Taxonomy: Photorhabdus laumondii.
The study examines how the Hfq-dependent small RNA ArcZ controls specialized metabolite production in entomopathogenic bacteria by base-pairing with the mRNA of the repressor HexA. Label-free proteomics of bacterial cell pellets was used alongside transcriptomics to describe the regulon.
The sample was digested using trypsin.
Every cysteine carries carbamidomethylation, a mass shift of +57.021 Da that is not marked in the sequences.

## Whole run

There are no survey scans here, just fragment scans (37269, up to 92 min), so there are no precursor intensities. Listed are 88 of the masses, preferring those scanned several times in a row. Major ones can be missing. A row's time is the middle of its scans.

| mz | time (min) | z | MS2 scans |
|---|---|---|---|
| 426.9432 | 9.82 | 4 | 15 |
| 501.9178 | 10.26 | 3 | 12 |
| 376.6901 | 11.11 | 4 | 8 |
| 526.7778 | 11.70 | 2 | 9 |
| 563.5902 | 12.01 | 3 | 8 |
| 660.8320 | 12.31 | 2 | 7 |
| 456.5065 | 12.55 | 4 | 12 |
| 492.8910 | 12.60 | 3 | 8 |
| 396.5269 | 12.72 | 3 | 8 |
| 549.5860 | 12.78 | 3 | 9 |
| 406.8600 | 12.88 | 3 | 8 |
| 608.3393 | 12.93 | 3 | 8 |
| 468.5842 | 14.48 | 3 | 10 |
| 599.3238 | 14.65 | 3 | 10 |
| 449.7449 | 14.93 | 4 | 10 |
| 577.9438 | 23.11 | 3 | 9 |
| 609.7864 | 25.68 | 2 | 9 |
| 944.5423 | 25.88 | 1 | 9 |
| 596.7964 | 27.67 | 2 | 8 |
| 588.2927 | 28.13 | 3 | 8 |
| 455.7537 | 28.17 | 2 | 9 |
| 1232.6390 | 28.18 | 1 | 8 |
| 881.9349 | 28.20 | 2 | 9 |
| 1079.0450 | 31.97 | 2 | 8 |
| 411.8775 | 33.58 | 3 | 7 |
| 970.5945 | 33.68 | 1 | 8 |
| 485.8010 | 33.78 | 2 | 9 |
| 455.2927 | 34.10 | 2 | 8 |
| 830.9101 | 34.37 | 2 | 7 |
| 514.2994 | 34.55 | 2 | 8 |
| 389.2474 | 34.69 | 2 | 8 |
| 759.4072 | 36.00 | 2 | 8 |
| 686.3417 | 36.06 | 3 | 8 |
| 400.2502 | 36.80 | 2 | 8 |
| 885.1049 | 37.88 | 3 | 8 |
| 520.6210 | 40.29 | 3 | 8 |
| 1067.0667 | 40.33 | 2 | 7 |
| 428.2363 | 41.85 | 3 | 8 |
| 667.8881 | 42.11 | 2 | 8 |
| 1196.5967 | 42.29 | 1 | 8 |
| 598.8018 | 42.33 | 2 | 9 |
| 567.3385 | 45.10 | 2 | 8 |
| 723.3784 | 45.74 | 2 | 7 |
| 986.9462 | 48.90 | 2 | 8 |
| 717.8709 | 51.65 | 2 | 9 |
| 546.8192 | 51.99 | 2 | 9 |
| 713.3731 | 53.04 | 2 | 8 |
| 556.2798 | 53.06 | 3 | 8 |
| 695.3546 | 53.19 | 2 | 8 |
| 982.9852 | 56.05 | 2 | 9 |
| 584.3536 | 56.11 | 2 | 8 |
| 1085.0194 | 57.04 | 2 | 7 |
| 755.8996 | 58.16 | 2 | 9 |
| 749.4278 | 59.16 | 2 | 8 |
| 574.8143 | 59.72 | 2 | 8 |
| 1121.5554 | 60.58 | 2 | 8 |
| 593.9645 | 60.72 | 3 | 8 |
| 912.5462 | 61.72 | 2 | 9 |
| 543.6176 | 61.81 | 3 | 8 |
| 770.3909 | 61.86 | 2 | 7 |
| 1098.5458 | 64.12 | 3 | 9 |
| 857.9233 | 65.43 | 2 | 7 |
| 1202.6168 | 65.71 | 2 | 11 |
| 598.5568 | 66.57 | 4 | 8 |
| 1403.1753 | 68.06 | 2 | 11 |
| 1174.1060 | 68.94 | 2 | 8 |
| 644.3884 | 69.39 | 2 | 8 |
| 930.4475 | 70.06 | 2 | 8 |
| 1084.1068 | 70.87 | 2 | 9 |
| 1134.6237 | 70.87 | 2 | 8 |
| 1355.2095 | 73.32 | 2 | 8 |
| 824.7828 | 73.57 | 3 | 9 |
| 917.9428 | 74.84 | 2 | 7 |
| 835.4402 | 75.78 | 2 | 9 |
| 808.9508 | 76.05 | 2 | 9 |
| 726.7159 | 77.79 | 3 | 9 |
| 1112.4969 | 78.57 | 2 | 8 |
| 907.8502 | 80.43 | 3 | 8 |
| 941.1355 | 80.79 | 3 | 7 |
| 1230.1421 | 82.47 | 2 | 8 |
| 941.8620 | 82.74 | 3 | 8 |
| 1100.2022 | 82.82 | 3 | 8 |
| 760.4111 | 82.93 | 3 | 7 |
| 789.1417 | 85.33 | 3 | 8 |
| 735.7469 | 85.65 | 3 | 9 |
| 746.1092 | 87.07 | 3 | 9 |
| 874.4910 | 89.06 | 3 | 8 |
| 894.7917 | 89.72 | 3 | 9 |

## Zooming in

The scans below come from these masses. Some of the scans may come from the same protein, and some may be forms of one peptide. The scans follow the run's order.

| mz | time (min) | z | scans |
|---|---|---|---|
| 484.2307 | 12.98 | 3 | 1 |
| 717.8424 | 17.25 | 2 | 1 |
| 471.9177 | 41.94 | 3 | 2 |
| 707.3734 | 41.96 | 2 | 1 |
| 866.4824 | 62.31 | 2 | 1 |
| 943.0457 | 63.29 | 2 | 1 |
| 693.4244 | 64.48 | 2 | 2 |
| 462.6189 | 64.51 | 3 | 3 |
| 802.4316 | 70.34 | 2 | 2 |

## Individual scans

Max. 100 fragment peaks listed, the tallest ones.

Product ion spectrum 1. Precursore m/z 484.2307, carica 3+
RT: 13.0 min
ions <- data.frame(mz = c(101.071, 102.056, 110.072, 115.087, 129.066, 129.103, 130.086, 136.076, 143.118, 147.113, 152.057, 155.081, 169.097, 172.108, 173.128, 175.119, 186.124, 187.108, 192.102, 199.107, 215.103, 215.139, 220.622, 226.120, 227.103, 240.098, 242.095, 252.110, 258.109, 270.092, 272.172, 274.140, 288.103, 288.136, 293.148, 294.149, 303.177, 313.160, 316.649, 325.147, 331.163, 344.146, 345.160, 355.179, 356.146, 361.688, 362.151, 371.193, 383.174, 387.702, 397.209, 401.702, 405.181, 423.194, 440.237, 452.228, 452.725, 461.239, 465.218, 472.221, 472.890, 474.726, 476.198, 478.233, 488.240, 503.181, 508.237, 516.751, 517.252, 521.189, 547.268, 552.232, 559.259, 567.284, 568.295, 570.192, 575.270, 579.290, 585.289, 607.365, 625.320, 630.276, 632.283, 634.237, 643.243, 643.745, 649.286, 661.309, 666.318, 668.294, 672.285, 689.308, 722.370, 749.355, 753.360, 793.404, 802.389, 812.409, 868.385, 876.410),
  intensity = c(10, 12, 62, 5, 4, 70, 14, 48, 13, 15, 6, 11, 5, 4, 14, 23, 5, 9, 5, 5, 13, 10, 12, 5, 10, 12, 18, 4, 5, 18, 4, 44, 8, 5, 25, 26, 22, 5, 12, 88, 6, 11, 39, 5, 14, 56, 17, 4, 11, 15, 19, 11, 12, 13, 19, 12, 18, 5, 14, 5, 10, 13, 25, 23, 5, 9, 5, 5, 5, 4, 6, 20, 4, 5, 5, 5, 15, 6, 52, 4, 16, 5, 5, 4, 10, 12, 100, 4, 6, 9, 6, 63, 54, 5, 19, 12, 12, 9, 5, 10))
Assignments:
y1+: 147.113
y2+: 294.149
y3+: 423.194
y4+: 552.232
y5+: 649.286
y5++: 325.147
y8+: 876.410
y9++: 488.240
b3+: 362.151
b4+: 476.198
b5+: 575.270
b5++: 288.136
b6+: 632.283
b6++: 316.649
b7+: 689.308
b7++: 345.160
b8+: 802.389
b8++: 401.702
y1-H2O+: 129.103
y1-NH3+: 130.086
y3-H2O+: 405.181
y5-CH4SO+: 585.289
y5-CH4SO++: 293.148
y8-CH4SO+: 812.409
b3-H2O+: 344.146
b7-NH3+: 672.285
a5+: 547.268
a7+: 661.309
precursor-H2O+++: 478.233
PEE internal: 356.146
GLPE internal: 397.209
PEEM(ox) internal: 503.181
immonium E: 102.056
immonium H: 110.072
Interpretation: SHHNVGGLPEEM(ox)K
Confidence: 0.99
Source protein: GMP synthase [glutamine-hydrolyzing] (guaA, Q7N3K4)

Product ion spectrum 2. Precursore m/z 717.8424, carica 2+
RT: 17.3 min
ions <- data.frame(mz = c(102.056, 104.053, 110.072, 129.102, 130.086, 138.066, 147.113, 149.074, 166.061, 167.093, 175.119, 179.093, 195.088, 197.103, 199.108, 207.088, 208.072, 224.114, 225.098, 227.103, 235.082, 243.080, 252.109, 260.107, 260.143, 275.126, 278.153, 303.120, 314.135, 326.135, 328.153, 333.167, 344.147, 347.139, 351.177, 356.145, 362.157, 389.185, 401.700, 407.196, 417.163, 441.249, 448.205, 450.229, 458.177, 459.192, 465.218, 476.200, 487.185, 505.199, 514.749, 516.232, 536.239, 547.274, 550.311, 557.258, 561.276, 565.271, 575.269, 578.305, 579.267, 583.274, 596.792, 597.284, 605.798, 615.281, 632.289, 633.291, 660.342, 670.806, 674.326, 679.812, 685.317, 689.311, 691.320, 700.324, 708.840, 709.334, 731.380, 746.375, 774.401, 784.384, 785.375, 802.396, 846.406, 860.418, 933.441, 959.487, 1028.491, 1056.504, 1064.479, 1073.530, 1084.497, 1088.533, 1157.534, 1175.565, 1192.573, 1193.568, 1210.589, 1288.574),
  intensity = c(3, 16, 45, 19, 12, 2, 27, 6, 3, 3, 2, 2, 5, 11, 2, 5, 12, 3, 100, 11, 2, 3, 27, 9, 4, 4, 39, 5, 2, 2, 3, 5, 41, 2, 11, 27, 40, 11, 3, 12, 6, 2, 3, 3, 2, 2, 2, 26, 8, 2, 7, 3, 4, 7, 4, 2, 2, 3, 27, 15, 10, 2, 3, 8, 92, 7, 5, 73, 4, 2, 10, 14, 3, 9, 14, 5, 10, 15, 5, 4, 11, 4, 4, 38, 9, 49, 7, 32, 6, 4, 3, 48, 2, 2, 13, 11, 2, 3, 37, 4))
Against scan 1, this peptide measures about 16.00 Da lighter. Recurring here: scan 1's b3+, b4+, b5+, b6+, b7+, b8+, b8++ and y1+. Moved by the same mass: that scan's y2+ to 278.153, y3+ to 407.196, y4+ to 536.239, y5+ to 633.291, y8+ to 860.418.
Assignments:
y1+: 147.113
y2+: 278.153
y3+: 407.196
y4+: 536.239
y5+: 633.291
y6+: 746.375
y8+: 860.418
y9+: 959.487
y10+: 1073.530
y11+: 1210.589
y11++: 605.798
y12++: 674.326
b2+: 225.098
b3+: 362.157
b4+: 476.200
b5+: 575.269
b6+: 632.289
b7+: 689.311
b8+: 802.396
b8++: 401.700
b9++: 450.229
b10+: 1028.491
b10++: 514.749
b11+: 1157.534
b11++: 579.267
b12+: 1288.574
y1-H2O+: 129.102
y1-NH3+: 130.086
y2-H2O+: 260.143
y3-H2O+: 389.185
y10-NH3+: 1056.504
y11-H2O+: 1192.573
y11-NH3+: 1193.568
y11-H2O++: 596.792
y11-NH3++: 597.284
b2-H2O+: 207.088
b3-H2O+: 344.147
b5-H2O+: 557.258
b8-H2O+: 784.384
b8-NH3+: 785.375
a2+: 197.103
a4+: 448.205
a5+: 547.274
a8+: 774.401
precursor-H2O++: 708.840
precursor-NH3++: 709.334
PE-CO internal: 199.108
HN-CO internal: 224.114
PE internal: 227.103
HN internal: 252.109
HH internal: 275.126
HNV internal: 351.177
PEE internal: 356.145
PEEM internal: 487.185
immonium E: 102.056
immonium M: 104.053
immonium H: 110.072
Interpretation: SHHNVGGLPEEMK
Confidence: 0.99
Source protein: GMP synthase [glutamine-hydrolyzing] (guaA, Q7N3K4)

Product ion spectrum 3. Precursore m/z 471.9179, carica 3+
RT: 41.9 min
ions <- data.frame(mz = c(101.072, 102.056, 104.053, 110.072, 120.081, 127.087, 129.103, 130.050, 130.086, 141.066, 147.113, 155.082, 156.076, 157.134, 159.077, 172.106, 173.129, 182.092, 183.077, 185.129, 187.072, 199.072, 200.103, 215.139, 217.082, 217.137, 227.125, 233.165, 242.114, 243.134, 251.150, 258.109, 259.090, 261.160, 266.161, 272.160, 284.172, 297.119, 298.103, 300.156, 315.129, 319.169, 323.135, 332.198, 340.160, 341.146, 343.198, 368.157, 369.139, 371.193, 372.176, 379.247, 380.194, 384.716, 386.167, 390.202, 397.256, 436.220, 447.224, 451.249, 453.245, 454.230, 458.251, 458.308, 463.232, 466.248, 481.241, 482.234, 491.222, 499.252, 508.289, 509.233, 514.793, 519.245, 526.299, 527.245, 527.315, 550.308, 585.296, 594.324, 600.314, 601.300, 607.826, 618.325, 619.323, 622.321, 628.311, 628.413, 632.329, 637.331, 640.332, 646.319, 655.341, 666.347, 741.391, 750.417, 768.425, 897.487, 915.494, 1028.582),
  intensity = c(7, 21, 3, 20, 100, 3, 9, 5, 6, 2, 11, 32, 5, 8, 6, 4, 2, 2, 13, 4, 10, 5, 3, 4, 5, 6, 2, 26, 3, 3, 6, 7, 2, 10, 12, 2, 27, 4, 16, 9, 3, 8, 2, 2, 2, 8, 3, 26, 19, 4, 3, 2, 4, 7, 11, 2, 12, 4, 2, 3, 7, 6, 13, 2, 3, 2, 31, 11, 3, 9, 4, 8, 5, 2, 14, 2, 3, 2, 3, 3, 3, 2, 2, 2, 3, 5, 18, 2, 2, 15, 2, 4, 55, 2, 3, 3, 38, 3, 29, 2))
Assignments:
y1+: 147.113
y2+: 284.172
y3+: 397.256
y4+: 526.299
y5+: 655.341
y6+: 768.425
y6++: 384.716
y7+: 915.494
y7++: 458.251
y8+: 1028.582
y8++: 514.793
y9++: 550.308
y10++: 607.826
b2+: 200.103
b3+: 315.129
b4+: 386.167
b5+: 499.252
b6+: 646.319
y1-H2O+: 129.103
y1-NH3+: 130.086
y2-H2O+: 266.161
y3-H2O+: 379.247
y4-H2O+: 508.289
y5-H2O+: 637.331
y5-H2O++: 319.169
y6-H2O+: 750.417
y7-H2O+: 897.487
b2-H2O+: 182.092
b2-NH3+: 183.077
b3-H2O+: 297.119
b3-NH3+: 298.103
b4-H2O+: 368.157
b4-NH3+: 369.139
b5-H2O+: 481.241
b6-H2O+: 628.311
b7-H2O+: 741.391
a1+: 101.072
a2+: 172.106
a6+: 618.325
AI-CO internal: 157.134
AD-CO internal: 159.077
AI internal: 185.129
AD internal: 187.072
IE-CO internal: 215.139
IF-CO internal: 233.165
IE internal: 243.134
LH internal: 251.150
ADA internal: 258.109
EE internal: 259.090
IF internal: 261.160
DAI internal: 300.156
AIF internal: 332.198
ADAI internal: 371.193
IEE internal: 372.176
ELH internal: 380.194
FIE internal: 390.202
DAIF internal: 447.224
EELH internal: 509.233
FIEE internal: 519.245
immonium E: 102.056
immonium H: 110.072
immonium F: 120.081
Interpretation: QADAIFIEELHK
Confidence: 0.99
Source protein: GMP synthase [glutamine-hydrolyzing] (guaA, Q7N3K4)

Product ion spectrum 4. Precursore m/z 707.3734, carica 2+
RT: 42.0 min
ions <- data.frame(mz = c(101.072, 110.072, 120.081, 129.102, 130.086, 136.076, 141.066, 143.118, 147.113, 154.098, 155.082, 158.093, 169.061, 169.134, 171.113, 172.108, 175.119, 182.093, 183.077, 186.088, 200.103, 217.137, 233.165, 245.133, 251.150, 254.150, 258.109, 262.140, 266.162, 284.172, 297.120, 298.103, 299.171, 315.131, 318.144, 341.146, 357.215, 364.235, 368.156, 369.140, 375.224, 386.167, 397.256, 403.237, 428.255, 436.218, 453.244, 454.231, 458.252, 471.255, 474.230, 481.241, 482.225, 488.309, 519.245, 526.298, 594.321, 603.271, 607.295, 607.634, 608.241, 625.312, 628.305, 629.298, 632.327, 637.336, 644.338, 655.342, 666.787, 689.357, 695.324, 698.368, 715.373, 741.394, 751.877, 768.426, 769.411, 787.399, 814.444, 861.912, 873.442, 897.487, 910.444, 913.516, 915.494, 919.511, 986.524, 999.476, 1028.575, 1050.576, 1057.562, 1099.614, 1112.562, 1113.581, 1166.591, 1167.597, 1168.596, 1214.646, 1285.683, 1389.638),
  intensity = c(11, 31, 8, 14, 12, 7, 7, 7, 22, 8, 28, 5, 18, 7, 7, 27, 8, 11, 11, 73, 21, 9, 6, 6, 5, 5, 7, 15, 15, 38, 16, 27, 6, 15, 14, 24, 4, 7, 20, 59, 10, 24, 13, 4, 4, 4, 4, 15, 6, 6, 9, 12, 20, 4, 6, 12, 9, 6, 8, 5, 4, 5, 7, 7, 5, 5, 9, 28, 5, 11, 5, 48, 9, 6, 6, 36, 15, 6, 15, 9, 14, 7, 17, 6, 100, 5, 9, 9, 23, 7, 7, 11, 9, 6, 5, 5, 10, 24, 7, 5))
Same neutral mass as scan 3, in a different charge state and at about the same time. The peaks in common include that scan's y2+, y3+, y4+, y5+, y6+, y7+, y7++ and y8+.
Assignments:
y1+: 147.113
y2+: 284.172
y3+: 397.256
y4+: 526.298
y5+: 655.342
y6+: 768.426
y7+: 915.494
y7++: 458.252
y8+: 1028.575
y9+: 1099.614
y10+: 1214.646
y11+: 1285.683
b2+: 200.103
b3+: 315.131
b4+: 386.167
y1-H2O+: 129.102
y1-NH3+: 130.086
y2-H2O+: 266.162
y5-H2O+: 637.336
y7-H2O+: 897.487
b2-H2O+: 182.093
b2-NH3+: 183.077
b3-H2O+: 297.120
b3-NH3+: 298.103
b4-H2O+: 368.156
b4-NH3+: 369.140
b5-H2O+: 481.241
b5-NH3+: 482.225
b6-H2O+: 628.305
b6-NH3+: 629.298
b7-H2O+: 741.394
b9-H2O+: 999.476
b10-H2O+: 1112.562
b11-H2O++: 625.312
a1+: 101.072
a2+: 172.108
precursor-H2O++: 698.368
LH internal: 251.150
ADA internal: 258.109
FIEE internal: 519.245
immonium H: 110.072
immonium F: 120.081
b10-H2O+ isotope: 1113.581
Interpretation: QADAIFIEELHK
Confidence: 0.99
Source protein: GMP synthase [glutamine-hydrolyzing] (guaA, Q7N3K4)

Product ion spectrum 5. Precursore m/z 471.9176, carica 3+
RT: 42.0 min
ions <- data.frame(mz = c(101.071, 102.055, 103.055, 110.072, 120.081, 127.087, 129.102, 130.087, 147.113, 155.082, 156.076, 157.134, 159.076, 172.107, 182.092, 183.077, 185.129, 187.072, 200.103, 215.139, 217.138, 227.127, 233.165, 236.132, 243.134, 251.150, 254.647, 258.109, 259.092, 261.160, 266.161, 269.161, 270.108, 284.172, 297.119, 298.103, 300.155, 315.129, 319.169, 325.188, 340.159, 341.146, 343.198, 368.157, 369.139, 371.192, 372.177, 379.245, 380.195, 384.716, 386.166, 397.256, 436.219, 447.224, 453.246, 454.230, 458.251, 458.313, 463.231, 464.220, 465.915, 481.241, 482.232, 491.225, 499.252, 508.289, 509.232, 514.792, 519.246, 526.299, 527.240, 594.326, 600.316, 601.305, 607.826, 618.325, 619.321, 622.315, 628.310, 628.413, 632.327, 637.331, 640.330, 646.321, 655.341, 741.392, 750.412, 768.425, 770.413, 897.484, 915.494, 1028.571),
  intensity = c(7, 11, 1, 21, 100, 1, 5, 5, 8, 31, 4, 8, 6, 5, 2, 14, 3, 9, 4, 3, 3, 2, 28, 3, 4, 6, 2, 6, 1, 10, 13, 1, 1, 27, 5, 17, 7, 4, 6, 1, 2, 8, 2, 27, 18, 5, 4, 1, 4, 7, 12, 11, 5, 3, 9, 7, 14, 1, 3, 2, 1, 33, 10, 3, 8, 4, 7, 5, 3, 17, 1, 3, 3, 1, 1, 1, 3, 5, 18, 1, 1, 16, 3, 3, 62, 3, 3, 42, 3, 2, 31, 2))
The same precursor as scan 3 and at about the same time. The peaks in common include scan 3's y5+, y6+, y6++, y7+, y7++, y8+, y8++ and y10++.
Assignments:
y1+: 147.113
y2+: 284.172
y3+: 397.256
y4+: 526.299
y5+: 655.341
y6+: 768.425
y6++: 384.716
y7+: 915.494
y7++: 458.251
y8+: 1028.571
y8++: 514.792
y10++: 607.826
b2+: 200.103
b3+: 315.129
b4+: 386.166
b5+: 499.252
b6+: 646.321
y1-H2O+: 129.102
y1-NH3+: 130.087
y2-H2O+: 266.161
y3-H2O+: 379.245
y4-H2O+: 508.289
y4-H2O++: 254.647
y5-H2O+: 637.331
y5-H2O++: 319.169
y6-H2O+: 750.412
y7-H2O+: 897.484
b2-H2O+: 182.092
b2-NH3+: 183.077
b3-H2O+: 297.119
b3-NH3+: 298.103
b4-H2O+: 368.157
b4-NH3+: 369.139
b5-H2O+: 481.241
b6-H2O+: 628.310
b7-H2O+: 741.392
a1+: 101.071
a2+: 172.107
a6+: 618.325
precursor-H2O+++: 465.915
AI-CO internal: 157.134
AD-CO internal: 159.076
AI internal: 185.129
AD internal: 187.072
IE-CO internal: 215.139
IF-CO internal: 233.165
IE internal: 243.134
LH internal: 251.150
ADA internal: 258.109
EE internal: 259.092
IF internal: 261.160
DAI internal: 300.155
ADAI internal: 371.192
IEE internal: 372.177
ELH internal: 380.195
DAIF internal: 447.224
EELH internal: 509.232
FIEE internal: 519.246
immonium E: 102.055
immonium H: 110.072
immonium F: 120.081
Interpretation: QADAIFIEELHK
Confidence: 0.99
Source protein: GMP synthase [glutamine-hydrolyzing] (guaA, Q7N3K4)
Probably mixed in: AGGMGLILGR (2+), giving y4+ 458.313, b7+ 600.316, y6+ 628.413, b9+ 770.413

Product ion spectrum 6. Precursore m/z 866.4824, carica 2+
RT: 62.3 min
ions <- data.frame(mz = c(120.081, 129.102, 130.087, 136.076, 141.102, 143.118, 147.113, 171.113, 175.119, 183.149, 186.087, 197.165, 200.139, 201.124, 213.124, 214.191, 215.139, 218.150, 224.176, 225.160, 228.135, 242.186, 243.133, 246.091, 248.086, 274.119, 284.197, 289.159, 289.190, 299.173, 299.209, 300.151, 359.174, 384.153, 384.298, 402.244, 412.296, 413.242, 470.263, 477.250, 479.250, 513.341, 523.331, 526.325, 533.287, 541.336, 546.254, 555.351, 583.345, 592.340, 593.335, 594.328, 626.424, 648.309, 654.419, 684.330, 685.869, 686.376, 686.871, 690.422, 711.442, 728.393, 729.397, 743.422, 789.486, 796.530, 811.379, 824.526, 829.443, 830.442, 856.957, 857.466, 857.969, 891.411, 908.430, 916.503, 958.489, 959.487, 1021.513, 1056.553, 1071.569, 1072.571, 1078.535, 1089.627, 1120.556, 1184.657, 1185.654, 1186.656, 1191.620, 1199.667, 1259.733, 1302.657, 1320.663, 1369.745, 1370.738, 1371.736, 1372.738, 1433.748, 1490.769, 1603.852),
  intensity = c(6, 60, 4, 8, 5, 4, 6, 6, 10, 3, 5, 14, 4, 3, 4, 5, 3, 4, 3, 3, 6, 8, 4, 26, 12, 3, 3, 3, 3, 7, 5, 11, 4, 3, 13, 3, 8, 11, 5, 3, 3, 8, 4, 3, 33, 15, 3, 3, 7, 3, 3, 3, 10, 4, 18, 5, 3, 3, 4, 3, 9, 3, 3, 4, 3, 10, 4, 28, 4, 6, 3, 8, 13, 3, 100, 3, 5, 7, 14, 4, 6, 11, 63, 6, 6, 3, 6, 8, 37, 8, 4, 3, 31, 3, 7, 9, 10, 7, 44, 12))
Assignments:
y1+: 175.119
y2+: 289.159
y3+: 402.244
y4+: 533.287
y5+: 648.309
y6+: 811.379
y7+: 908.430
y8+: 1021.513
y9+: 1078.535
y10+: 1191.620
y11+: 1320.663
y12+: 1433.748
y13+: 1490.769
y14+: 1603.852
b2+: 242.186
b3+: 299.209
b4+: 412.296
b5+: 541.336
b6+: 654.419
b7+: 711.442
b8+: 824.526
b11+: 1199.667
y7-NH3+: 891.411
y11-H2O+: 1302.657
b2-H2O+: 224.176
b2-NH3+: 225.160
a2+: 214.191
a4+: 384.298
a5+: 513.341
a6+: 626.424
a8+: 796.530
precursor-H2O++: 857.466
precursor-NH3++: 857.969
IG-CO internal: 143.118
IG internal: 171.113
LN-CO internal: 200.139
LE-CO internal: 215.139
LN internal: 228.135
LE internal: 243.133
IGL internal: 284.197
GLE internal: 300.151
MLN internal: 359.174
IGLE internal: 413.242
immonium Y: 136.076
Interpretation: KIGLELGLPYDMLNR
Confidence: 0.90
Source protein: GMP synthase [glutamine-hydrolyzing] (guaA, Q7N3K4)

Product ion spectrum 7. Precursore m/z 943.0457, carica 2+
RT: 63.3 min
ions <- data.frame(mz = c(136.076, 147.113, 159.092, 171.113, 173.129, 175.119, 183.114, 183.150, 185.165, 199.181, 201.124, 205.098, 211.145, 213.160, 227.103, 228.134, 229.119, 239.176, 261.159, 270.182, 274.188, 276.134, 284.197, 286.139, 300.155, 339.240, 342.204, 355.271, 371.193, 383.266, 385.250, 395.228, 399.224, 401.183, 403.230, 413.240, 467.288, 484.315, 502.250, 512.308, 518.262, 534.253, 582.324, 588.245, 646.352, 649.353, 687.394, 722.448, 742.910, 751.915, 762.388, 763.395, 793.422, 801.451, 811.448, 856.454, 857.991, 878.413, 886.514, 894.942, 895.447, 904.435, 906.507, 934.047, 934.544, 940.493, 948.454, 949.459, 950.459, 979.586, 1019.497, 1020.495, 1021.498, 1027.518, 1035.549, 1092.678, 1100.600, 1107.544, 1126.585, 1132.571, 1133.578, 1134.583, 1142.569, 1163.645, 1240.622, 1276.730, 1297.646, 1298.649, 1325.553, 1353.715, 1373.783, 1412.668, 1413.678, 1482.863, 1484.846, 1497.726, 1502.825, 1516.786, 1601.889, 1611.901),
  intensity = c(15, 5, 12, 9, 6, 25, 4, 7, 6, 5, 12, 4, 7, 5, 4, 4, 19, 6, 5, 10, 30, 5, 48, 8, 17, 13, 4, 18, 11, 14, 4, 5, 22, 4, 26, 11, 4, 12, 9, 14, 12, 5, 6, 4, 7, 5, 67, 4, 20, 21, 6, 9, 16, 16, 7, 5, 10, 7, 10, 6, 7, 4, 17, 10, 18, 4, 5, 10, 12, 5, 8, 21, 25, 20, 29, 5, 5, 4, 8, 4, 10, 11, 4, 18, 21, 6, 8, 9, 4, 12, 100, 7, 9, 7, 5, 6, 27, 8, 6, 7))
Assignments:
y1+: 175.119
y2+: 274.188
y3+: 403.230
y4+: 518.262
y5+: 646.352
y6+: 793.422
y7+: 906.507
y8+: 1035.549
y9+: 1163.645
y9++: 582.324
y10+: 1276.730
y11+: 1373.783
y11++: 687.394
y12+: 1502.825
y12++: 751.915
y13+: 1601.889
y13++: 801.451
y14++: 857.991
b2+: 171.113
b3+: 284.197
b4+: 383.266
b5+: 512.308
b7+: 722.448
b9+: 979.586
b10+: 1092.678
b13+: 1482.863
b14+: 1611.901
y12-H2O++: 742.910
a4+: 355.271
a5+: 484.315
precursor-H2O++: 934.047
PL-CO internal: 183.150
LV-CO internal: 185.165
VE-CO internal: 201.124
PL internal: 211.145
LV internal: 213.160
EP internal: 227.103
VE internal: 229.119
LF internal: 261.159
GLV internal: 270.182
PLK internal: 339.240
LVE internal: 342.204
GLVE internal: 399.224
precursor-H2O++ isotope: 934.544
Interpretation: LGLVEPLKELFKDEVR
Confidence: 0.99
Source protein: GMP synthase [glutamine-hydrolyzing] (guaA, Q7N3K4)

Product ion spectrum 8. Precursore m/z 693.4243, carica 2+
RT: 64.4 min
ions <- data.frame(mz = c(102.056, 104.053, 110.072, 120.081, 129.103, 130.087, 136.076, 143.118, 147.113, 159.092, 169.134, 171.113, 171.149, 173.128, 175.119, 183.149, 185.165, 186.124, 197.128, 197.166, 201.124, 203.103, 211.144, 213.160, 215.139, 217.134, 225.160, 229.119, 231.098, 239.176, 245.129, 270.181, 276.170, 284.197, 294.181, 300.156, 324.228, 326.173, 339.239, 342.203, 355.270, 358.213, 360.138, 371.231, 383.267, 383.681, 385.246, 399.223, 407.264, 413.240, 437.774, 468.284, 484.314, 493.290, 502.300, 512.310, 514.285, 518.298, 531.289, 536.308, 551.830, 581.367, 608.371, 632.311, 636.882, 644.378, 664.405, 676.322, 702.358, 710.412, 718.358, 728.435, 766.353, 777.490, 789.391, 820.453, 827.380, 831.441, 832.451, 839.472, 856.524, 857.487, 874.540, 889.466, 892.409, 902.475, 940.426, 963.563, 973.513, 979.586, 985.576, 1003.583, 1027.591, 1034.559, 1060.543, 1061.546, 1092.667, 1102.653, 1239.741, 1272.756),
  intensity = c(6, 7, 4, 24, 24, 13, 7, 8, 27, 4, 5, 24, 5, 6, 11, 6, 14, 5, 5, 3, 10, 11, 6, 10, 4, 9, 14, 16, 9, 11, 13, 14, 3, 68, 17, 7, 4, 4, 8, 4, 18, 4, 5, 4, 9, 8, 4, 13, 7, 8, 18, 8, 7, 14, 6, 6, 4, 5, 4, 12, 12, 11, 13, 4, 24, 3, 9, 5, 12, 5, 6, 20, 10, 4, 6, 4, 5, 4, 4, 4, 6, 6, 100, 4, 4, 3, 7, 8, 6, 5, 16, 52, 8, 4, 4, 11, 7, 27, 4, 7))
Relative to scan 7, this peptide measures about 499.24 Da lighter. Recurring here: scan 7's b2+, b3+, b4+, b5+, b9+ and b10+. Shifted by that mass: scan 7's y5+ to 147.113 (y1+ here), y6+ to 294.181 (y2+ here), y7+ to 407.264 (y3+ here), y8+ to 536.308 (y4+ here), y9+ to 664.405 (y5+ here).
Assignments:
y1+: 147.113
y2+: 294.181
y3+: 407.264
y4+: 536.308
y5+: 664.405
y6+: 777.490
y7+: 874.540
y7++: 437.774
y8+: 1003.583
y8++: 502.300
y9+: 1102.653
y9++: 551.830
y10++: 608.371
y11+: 1272.756
y11++: 636.882
b2+: 171.113
b3+: 284.197
b4+: 383.267
b5+: 512.310
b9+: 979.586
b10+: 1092.667
b11+: 1239.741
y1-H2O+: 129.103
y1-NH3+: 130.087
y2-H2O+: 276.170
y4-H2O+: 518.298
y7-H2O+: 856.524
y8-H2O+: 985.576
y8-H2O++: 493.290
a2+: 143.118
a4+: 355.270
a5+: 484.314
PL-CO internal: 183.149
LV-CO internal: 185.165
VE-CO internal: 201.124
PL internal: 211.144
LV internal: 213.160
VE internal: 229.119
GLV internal: 270.181
VEP internal: 326.173
PLK internal: 339.239
LVE internal: 342.203
LKE internal: 371.231
GLVE internal: 399.223
EPLK internal: 468.284
PLKEL internal: 581.367
PLKELF internal: 728.435
immonium E: 102.056
immonium F: 120.081
Interpretation: LGLVEPLKELFK
Confidence: 0.99
Source protein: GMP synthase [glutamine-hydrolyzing] (guaA, Q7N3K4)

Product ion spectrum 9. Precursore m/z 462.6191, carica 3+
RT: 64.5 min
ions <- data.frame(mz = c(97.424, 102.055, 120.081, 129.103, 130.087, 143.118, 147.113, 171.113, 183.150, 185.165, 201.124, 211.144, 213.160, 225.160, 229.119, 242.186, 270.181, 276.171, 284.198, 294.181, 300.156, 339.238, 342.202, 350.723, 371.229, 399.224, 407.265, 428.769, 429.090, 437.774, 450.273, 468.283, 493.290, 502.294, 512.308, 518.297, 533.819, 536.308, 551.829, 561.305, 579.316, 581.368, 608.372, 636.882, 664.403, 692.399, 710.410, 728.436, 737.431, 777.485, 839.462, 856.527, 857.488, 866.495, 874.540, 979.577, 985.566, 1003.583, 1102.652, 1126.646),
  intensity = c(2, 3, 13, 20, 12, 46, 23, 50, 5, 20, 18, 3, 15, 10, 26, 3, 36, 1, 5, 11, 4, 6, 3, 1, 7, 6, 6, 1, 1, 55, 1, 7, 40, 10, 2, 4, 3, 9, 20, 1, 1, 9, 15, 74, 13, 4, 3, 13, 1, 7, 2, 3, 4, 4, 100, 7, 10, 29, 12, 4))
Same neutral mass as scan 8, in a different charge state and at about the same time. The peaks in common include scan 8's y7+, y7++, y8+, y8++, y9+, y9++, y10++ and y11++.
Assignments:
y1+: 147.113
y2+: 294.181
y3+: 407.265
y4+: 536.308
y5+: 664.403
y6+: 777.485
y7+: 874.540
y7++: 437.774
y8+: 1003.583
y8++: 502.294
y9+: 1102.652
y9++: 551.829
y10++: 608.372
y11++: 636.882
b2+: 171.113
b3+: 284.198
b5+: 512.308
b9+: 979.577
y1-H2O+: 129.103
y1-NH3+: 130.087
y2-H2O+: 276.171
y4-H2O+: 518.297
y7-H2O+: 856.527
y7-H2O++: 428.769
y8-H2O+: 985.566
y8-H2O++: 493.290
a2+: 143.118
PL-CO internal: 183.150
LV-CO internal: 185.165
VE-CO internal: 201.124
PL internal: 211.144
LV internal: 213.160
VE internal: 229.119
LK internal: 242.186
GLV internal: 270.181
PLK internal: 339.238
LVE internal: 342.202
LKE internal: 371.229
GLVE internal: 399.224
EPLK internal: 468.283
PLKEL internal: 581.368
PLKELF internal: 728.436
immonium E: 102.055
immonium F: 120.081
Interpretation: LGLVEPLKELFK
Confidence: 0.99
Source protein: GMP synthase [glutamine-hydrolyzing] (guaA, Q7N3K4)

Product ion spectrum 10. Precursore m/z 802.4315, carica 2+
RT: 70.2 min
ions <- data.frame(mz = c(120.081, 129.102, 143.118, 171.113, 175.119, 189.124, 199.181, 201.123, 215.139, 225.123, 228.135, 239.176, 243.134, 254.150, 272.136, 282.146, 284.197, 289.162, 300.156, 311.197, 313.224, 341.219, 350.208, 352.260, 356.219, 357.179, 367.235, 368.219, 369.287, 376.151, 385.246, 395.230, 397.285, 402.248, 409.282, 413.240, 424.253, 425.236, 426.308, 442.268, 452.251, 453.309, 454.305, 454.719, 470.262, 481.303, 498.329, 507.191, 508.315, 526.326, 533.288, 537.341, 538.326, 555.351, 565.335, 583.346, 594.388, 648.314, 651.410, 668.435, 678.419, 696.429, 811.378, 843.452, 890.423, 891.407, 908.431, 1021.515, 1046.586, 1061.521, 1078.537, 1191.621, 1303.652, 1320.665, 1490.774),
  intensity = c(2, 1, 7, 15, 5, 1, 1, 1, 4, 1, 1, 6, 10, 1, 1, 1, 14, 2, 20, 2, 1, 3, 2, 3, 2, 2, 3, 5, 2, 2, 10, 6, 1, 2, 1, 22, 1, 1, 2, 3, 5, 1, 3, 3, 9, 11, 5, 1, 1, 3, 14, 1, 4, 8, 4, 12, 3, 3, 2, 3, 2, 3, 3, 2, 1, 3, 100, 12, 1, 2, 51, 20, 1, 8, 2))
Compared with scan 6, this peptide measures about 128.10 Da lighter. Recurring here: scan 6's y5+, y6+, y7+, y8+, y9+, y10+, y11+ and y13+. Moved by the same mass: that scan's b3+ to 171.113 (b2+ here), b4+ to 284.197 (b3+ here), b5+ to 413.240 (b4+ here), b6+ to 526.326 (b5+ here), b7+ to 583.346 (b6+ here).
Assignments:
y1+: 175.119
y2+: 289.162
y3+: 402.248
y4+: 533.288
y5+: 648.314
y6+: 811.378
y7+: 908.431
y7++: 454.719
y8+: 1021.515
y9+: 1078.537
y10+: 1191.621
y11+: 1320.665
y13+: 1490.774
b2+: 171.113
b3+: 284.197
b4+: 413.240
b5+: 526.326
b6+: 583.346
b7+: 696.429
y2-NH3+: 272.136
y7-H2O+: 890.423
y7-NH3+: 891.407
b4-H2O+: 395.230
b5-H2O+: 508.315
b6-H2O+: 565.335
b7-H2O+: 678.419
a2+: 143.118
a4+: 385.246
a5+: 498.329
a6+: 555.351
a7+: 668.435
LE-CO internal: 215.139
LE-H2O internal: 225.123
LN internal: 228.135
LE internal: 243.134
GLE-H2O internal: 282.146
GLE internal: 300.156
LEL internal: 356.219
PYD internal: 376.151
PYDM internal: 507.191
Interpretation: IGLELGLPYDMLNR
Confidence: 0.99
Source protein: GMP synthase [glutamine-hydrolyzing] (guaA, Q7N3K4)

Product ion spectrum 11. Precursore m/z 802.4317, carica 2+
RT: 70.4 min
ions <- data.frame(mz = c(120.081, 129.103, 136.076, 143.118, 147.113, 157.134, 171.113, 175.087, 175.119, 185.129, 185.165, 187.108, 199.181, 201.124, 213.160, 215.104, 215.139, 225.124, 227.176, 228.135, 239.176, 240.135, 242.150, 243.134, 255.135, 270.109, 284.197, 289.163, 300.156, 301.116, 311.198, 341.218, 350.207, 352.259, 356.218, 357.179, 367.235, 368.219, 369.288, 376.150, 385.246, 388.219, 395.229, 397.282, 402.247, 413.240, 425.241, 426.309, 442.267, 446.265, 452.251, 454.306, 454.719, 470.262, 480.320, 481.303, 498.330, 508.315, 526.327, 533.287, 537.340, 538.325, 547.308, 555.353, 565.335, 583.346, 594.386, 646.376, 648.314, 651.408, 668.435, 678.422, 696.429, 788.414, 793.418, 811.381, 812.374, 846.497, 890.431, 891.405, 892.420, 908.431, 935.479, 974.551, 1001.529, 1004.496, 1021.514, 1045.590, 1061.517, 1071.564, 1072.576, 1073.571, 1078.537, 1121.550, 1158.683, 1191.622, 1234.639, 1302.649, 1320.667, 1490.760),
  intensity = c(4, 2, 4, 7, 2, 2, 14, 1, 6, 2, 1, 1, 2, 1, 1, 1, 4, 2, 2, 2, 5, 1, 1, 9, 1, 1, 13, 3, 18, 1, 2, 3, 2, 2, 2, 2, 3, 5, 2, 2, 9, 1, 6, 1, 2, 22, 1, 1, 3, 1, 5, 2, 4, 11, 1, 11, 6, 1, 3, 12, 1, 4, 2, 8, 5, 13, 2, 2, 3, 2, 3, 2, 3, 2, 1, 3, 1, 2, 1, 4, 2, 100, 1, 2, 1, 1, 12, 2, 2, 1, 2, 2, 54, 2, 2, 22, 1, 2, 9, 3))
The same precursor as scan 10 and at about the same time. Shared peaks include scan 10's y6+, y7+, y7++, y8+, y9+, y10+, y11+ and y13+.
Assignments:
y1+: 175.119
y2+: 289.163
y3+: 402.247
y4+: 533.287
y5+: 648.314
y6+: 811.381
y7+: 908.431
y7++: 454.719
y8+: 1021.514
y9+: 1078.537
y10+: 1191.622
y11+: 1320.667
y13+: 1490.760
b2+: 171.113
b3+: 284.197
b4+: 413.240
b5+: 526.327
b6+: 583.346
b7+: 696.429
b10+: 1071.564
y7-NH3+: 891.405
y8-NH3+: 1004.496
y9-NH3+: 1061.517
y11-H2O+: 1302.649
b4-H2O+: 395.229
b5-H2O+: 508.315
b6-H2O+: 565.335
b7-H2O+: 678.422
a2+: 143.118
a4+: 385.246
a5+: 498.330
a6+: 555.353
a7+: 668.435
precursor-H2O++: 793.418
LE-CO internal: 215.139
LE-H2O internal: 225.124
LN internal: 228.135
LE internal: 243.134
GLE internal: 300.156
LEL internal: 356.218
PYD internal: 376.150
immonium Y: 136.076
y6+ isotope: 812.374
y7-NH3+ isotope: 892.420
Interpretation: IGLELGLPYDMLNR
Confidence: 0.99
Source protein: GMP synthase [glutamine-hydrolyzing] (guaA, Q7N3K4)

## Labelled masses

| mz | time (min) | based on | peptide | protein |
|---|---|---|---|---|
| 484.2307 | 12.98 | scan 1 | SHHNVGGLPEEM(ox)K | guaA |
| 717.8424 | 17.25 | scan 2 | SHHNVGGLPEEMK | guaA |
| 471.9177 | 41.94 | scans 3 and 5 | QADAIFIEELHK | guaA |
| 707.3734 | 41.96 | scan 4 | QADAIFIEELHK | guaA |
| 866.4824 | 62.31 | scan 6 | KIGLELGLPYDMLNR | guaA |
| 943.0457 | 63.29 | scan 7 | LGLVEPLKELFKDEVR | guaA |
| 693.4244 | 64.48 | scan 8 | LGLVEPLKELFK | guaA |
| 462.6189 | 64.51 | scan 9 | LGLVEPLKELFK | guaA |
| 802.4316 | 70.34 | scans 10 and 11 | IGLELGLPYDMLNR | guaA |

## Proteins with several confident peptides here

- Scans 1, 2, 3, 4, 5, 6, 7, 8, 9, 10 and 11: 6 peptides of GMP synthase [glutamine-hydrolyzing] (guaA, Q7N3K4). These scans cover residues 357-400 and 426-437 of its 525 residues.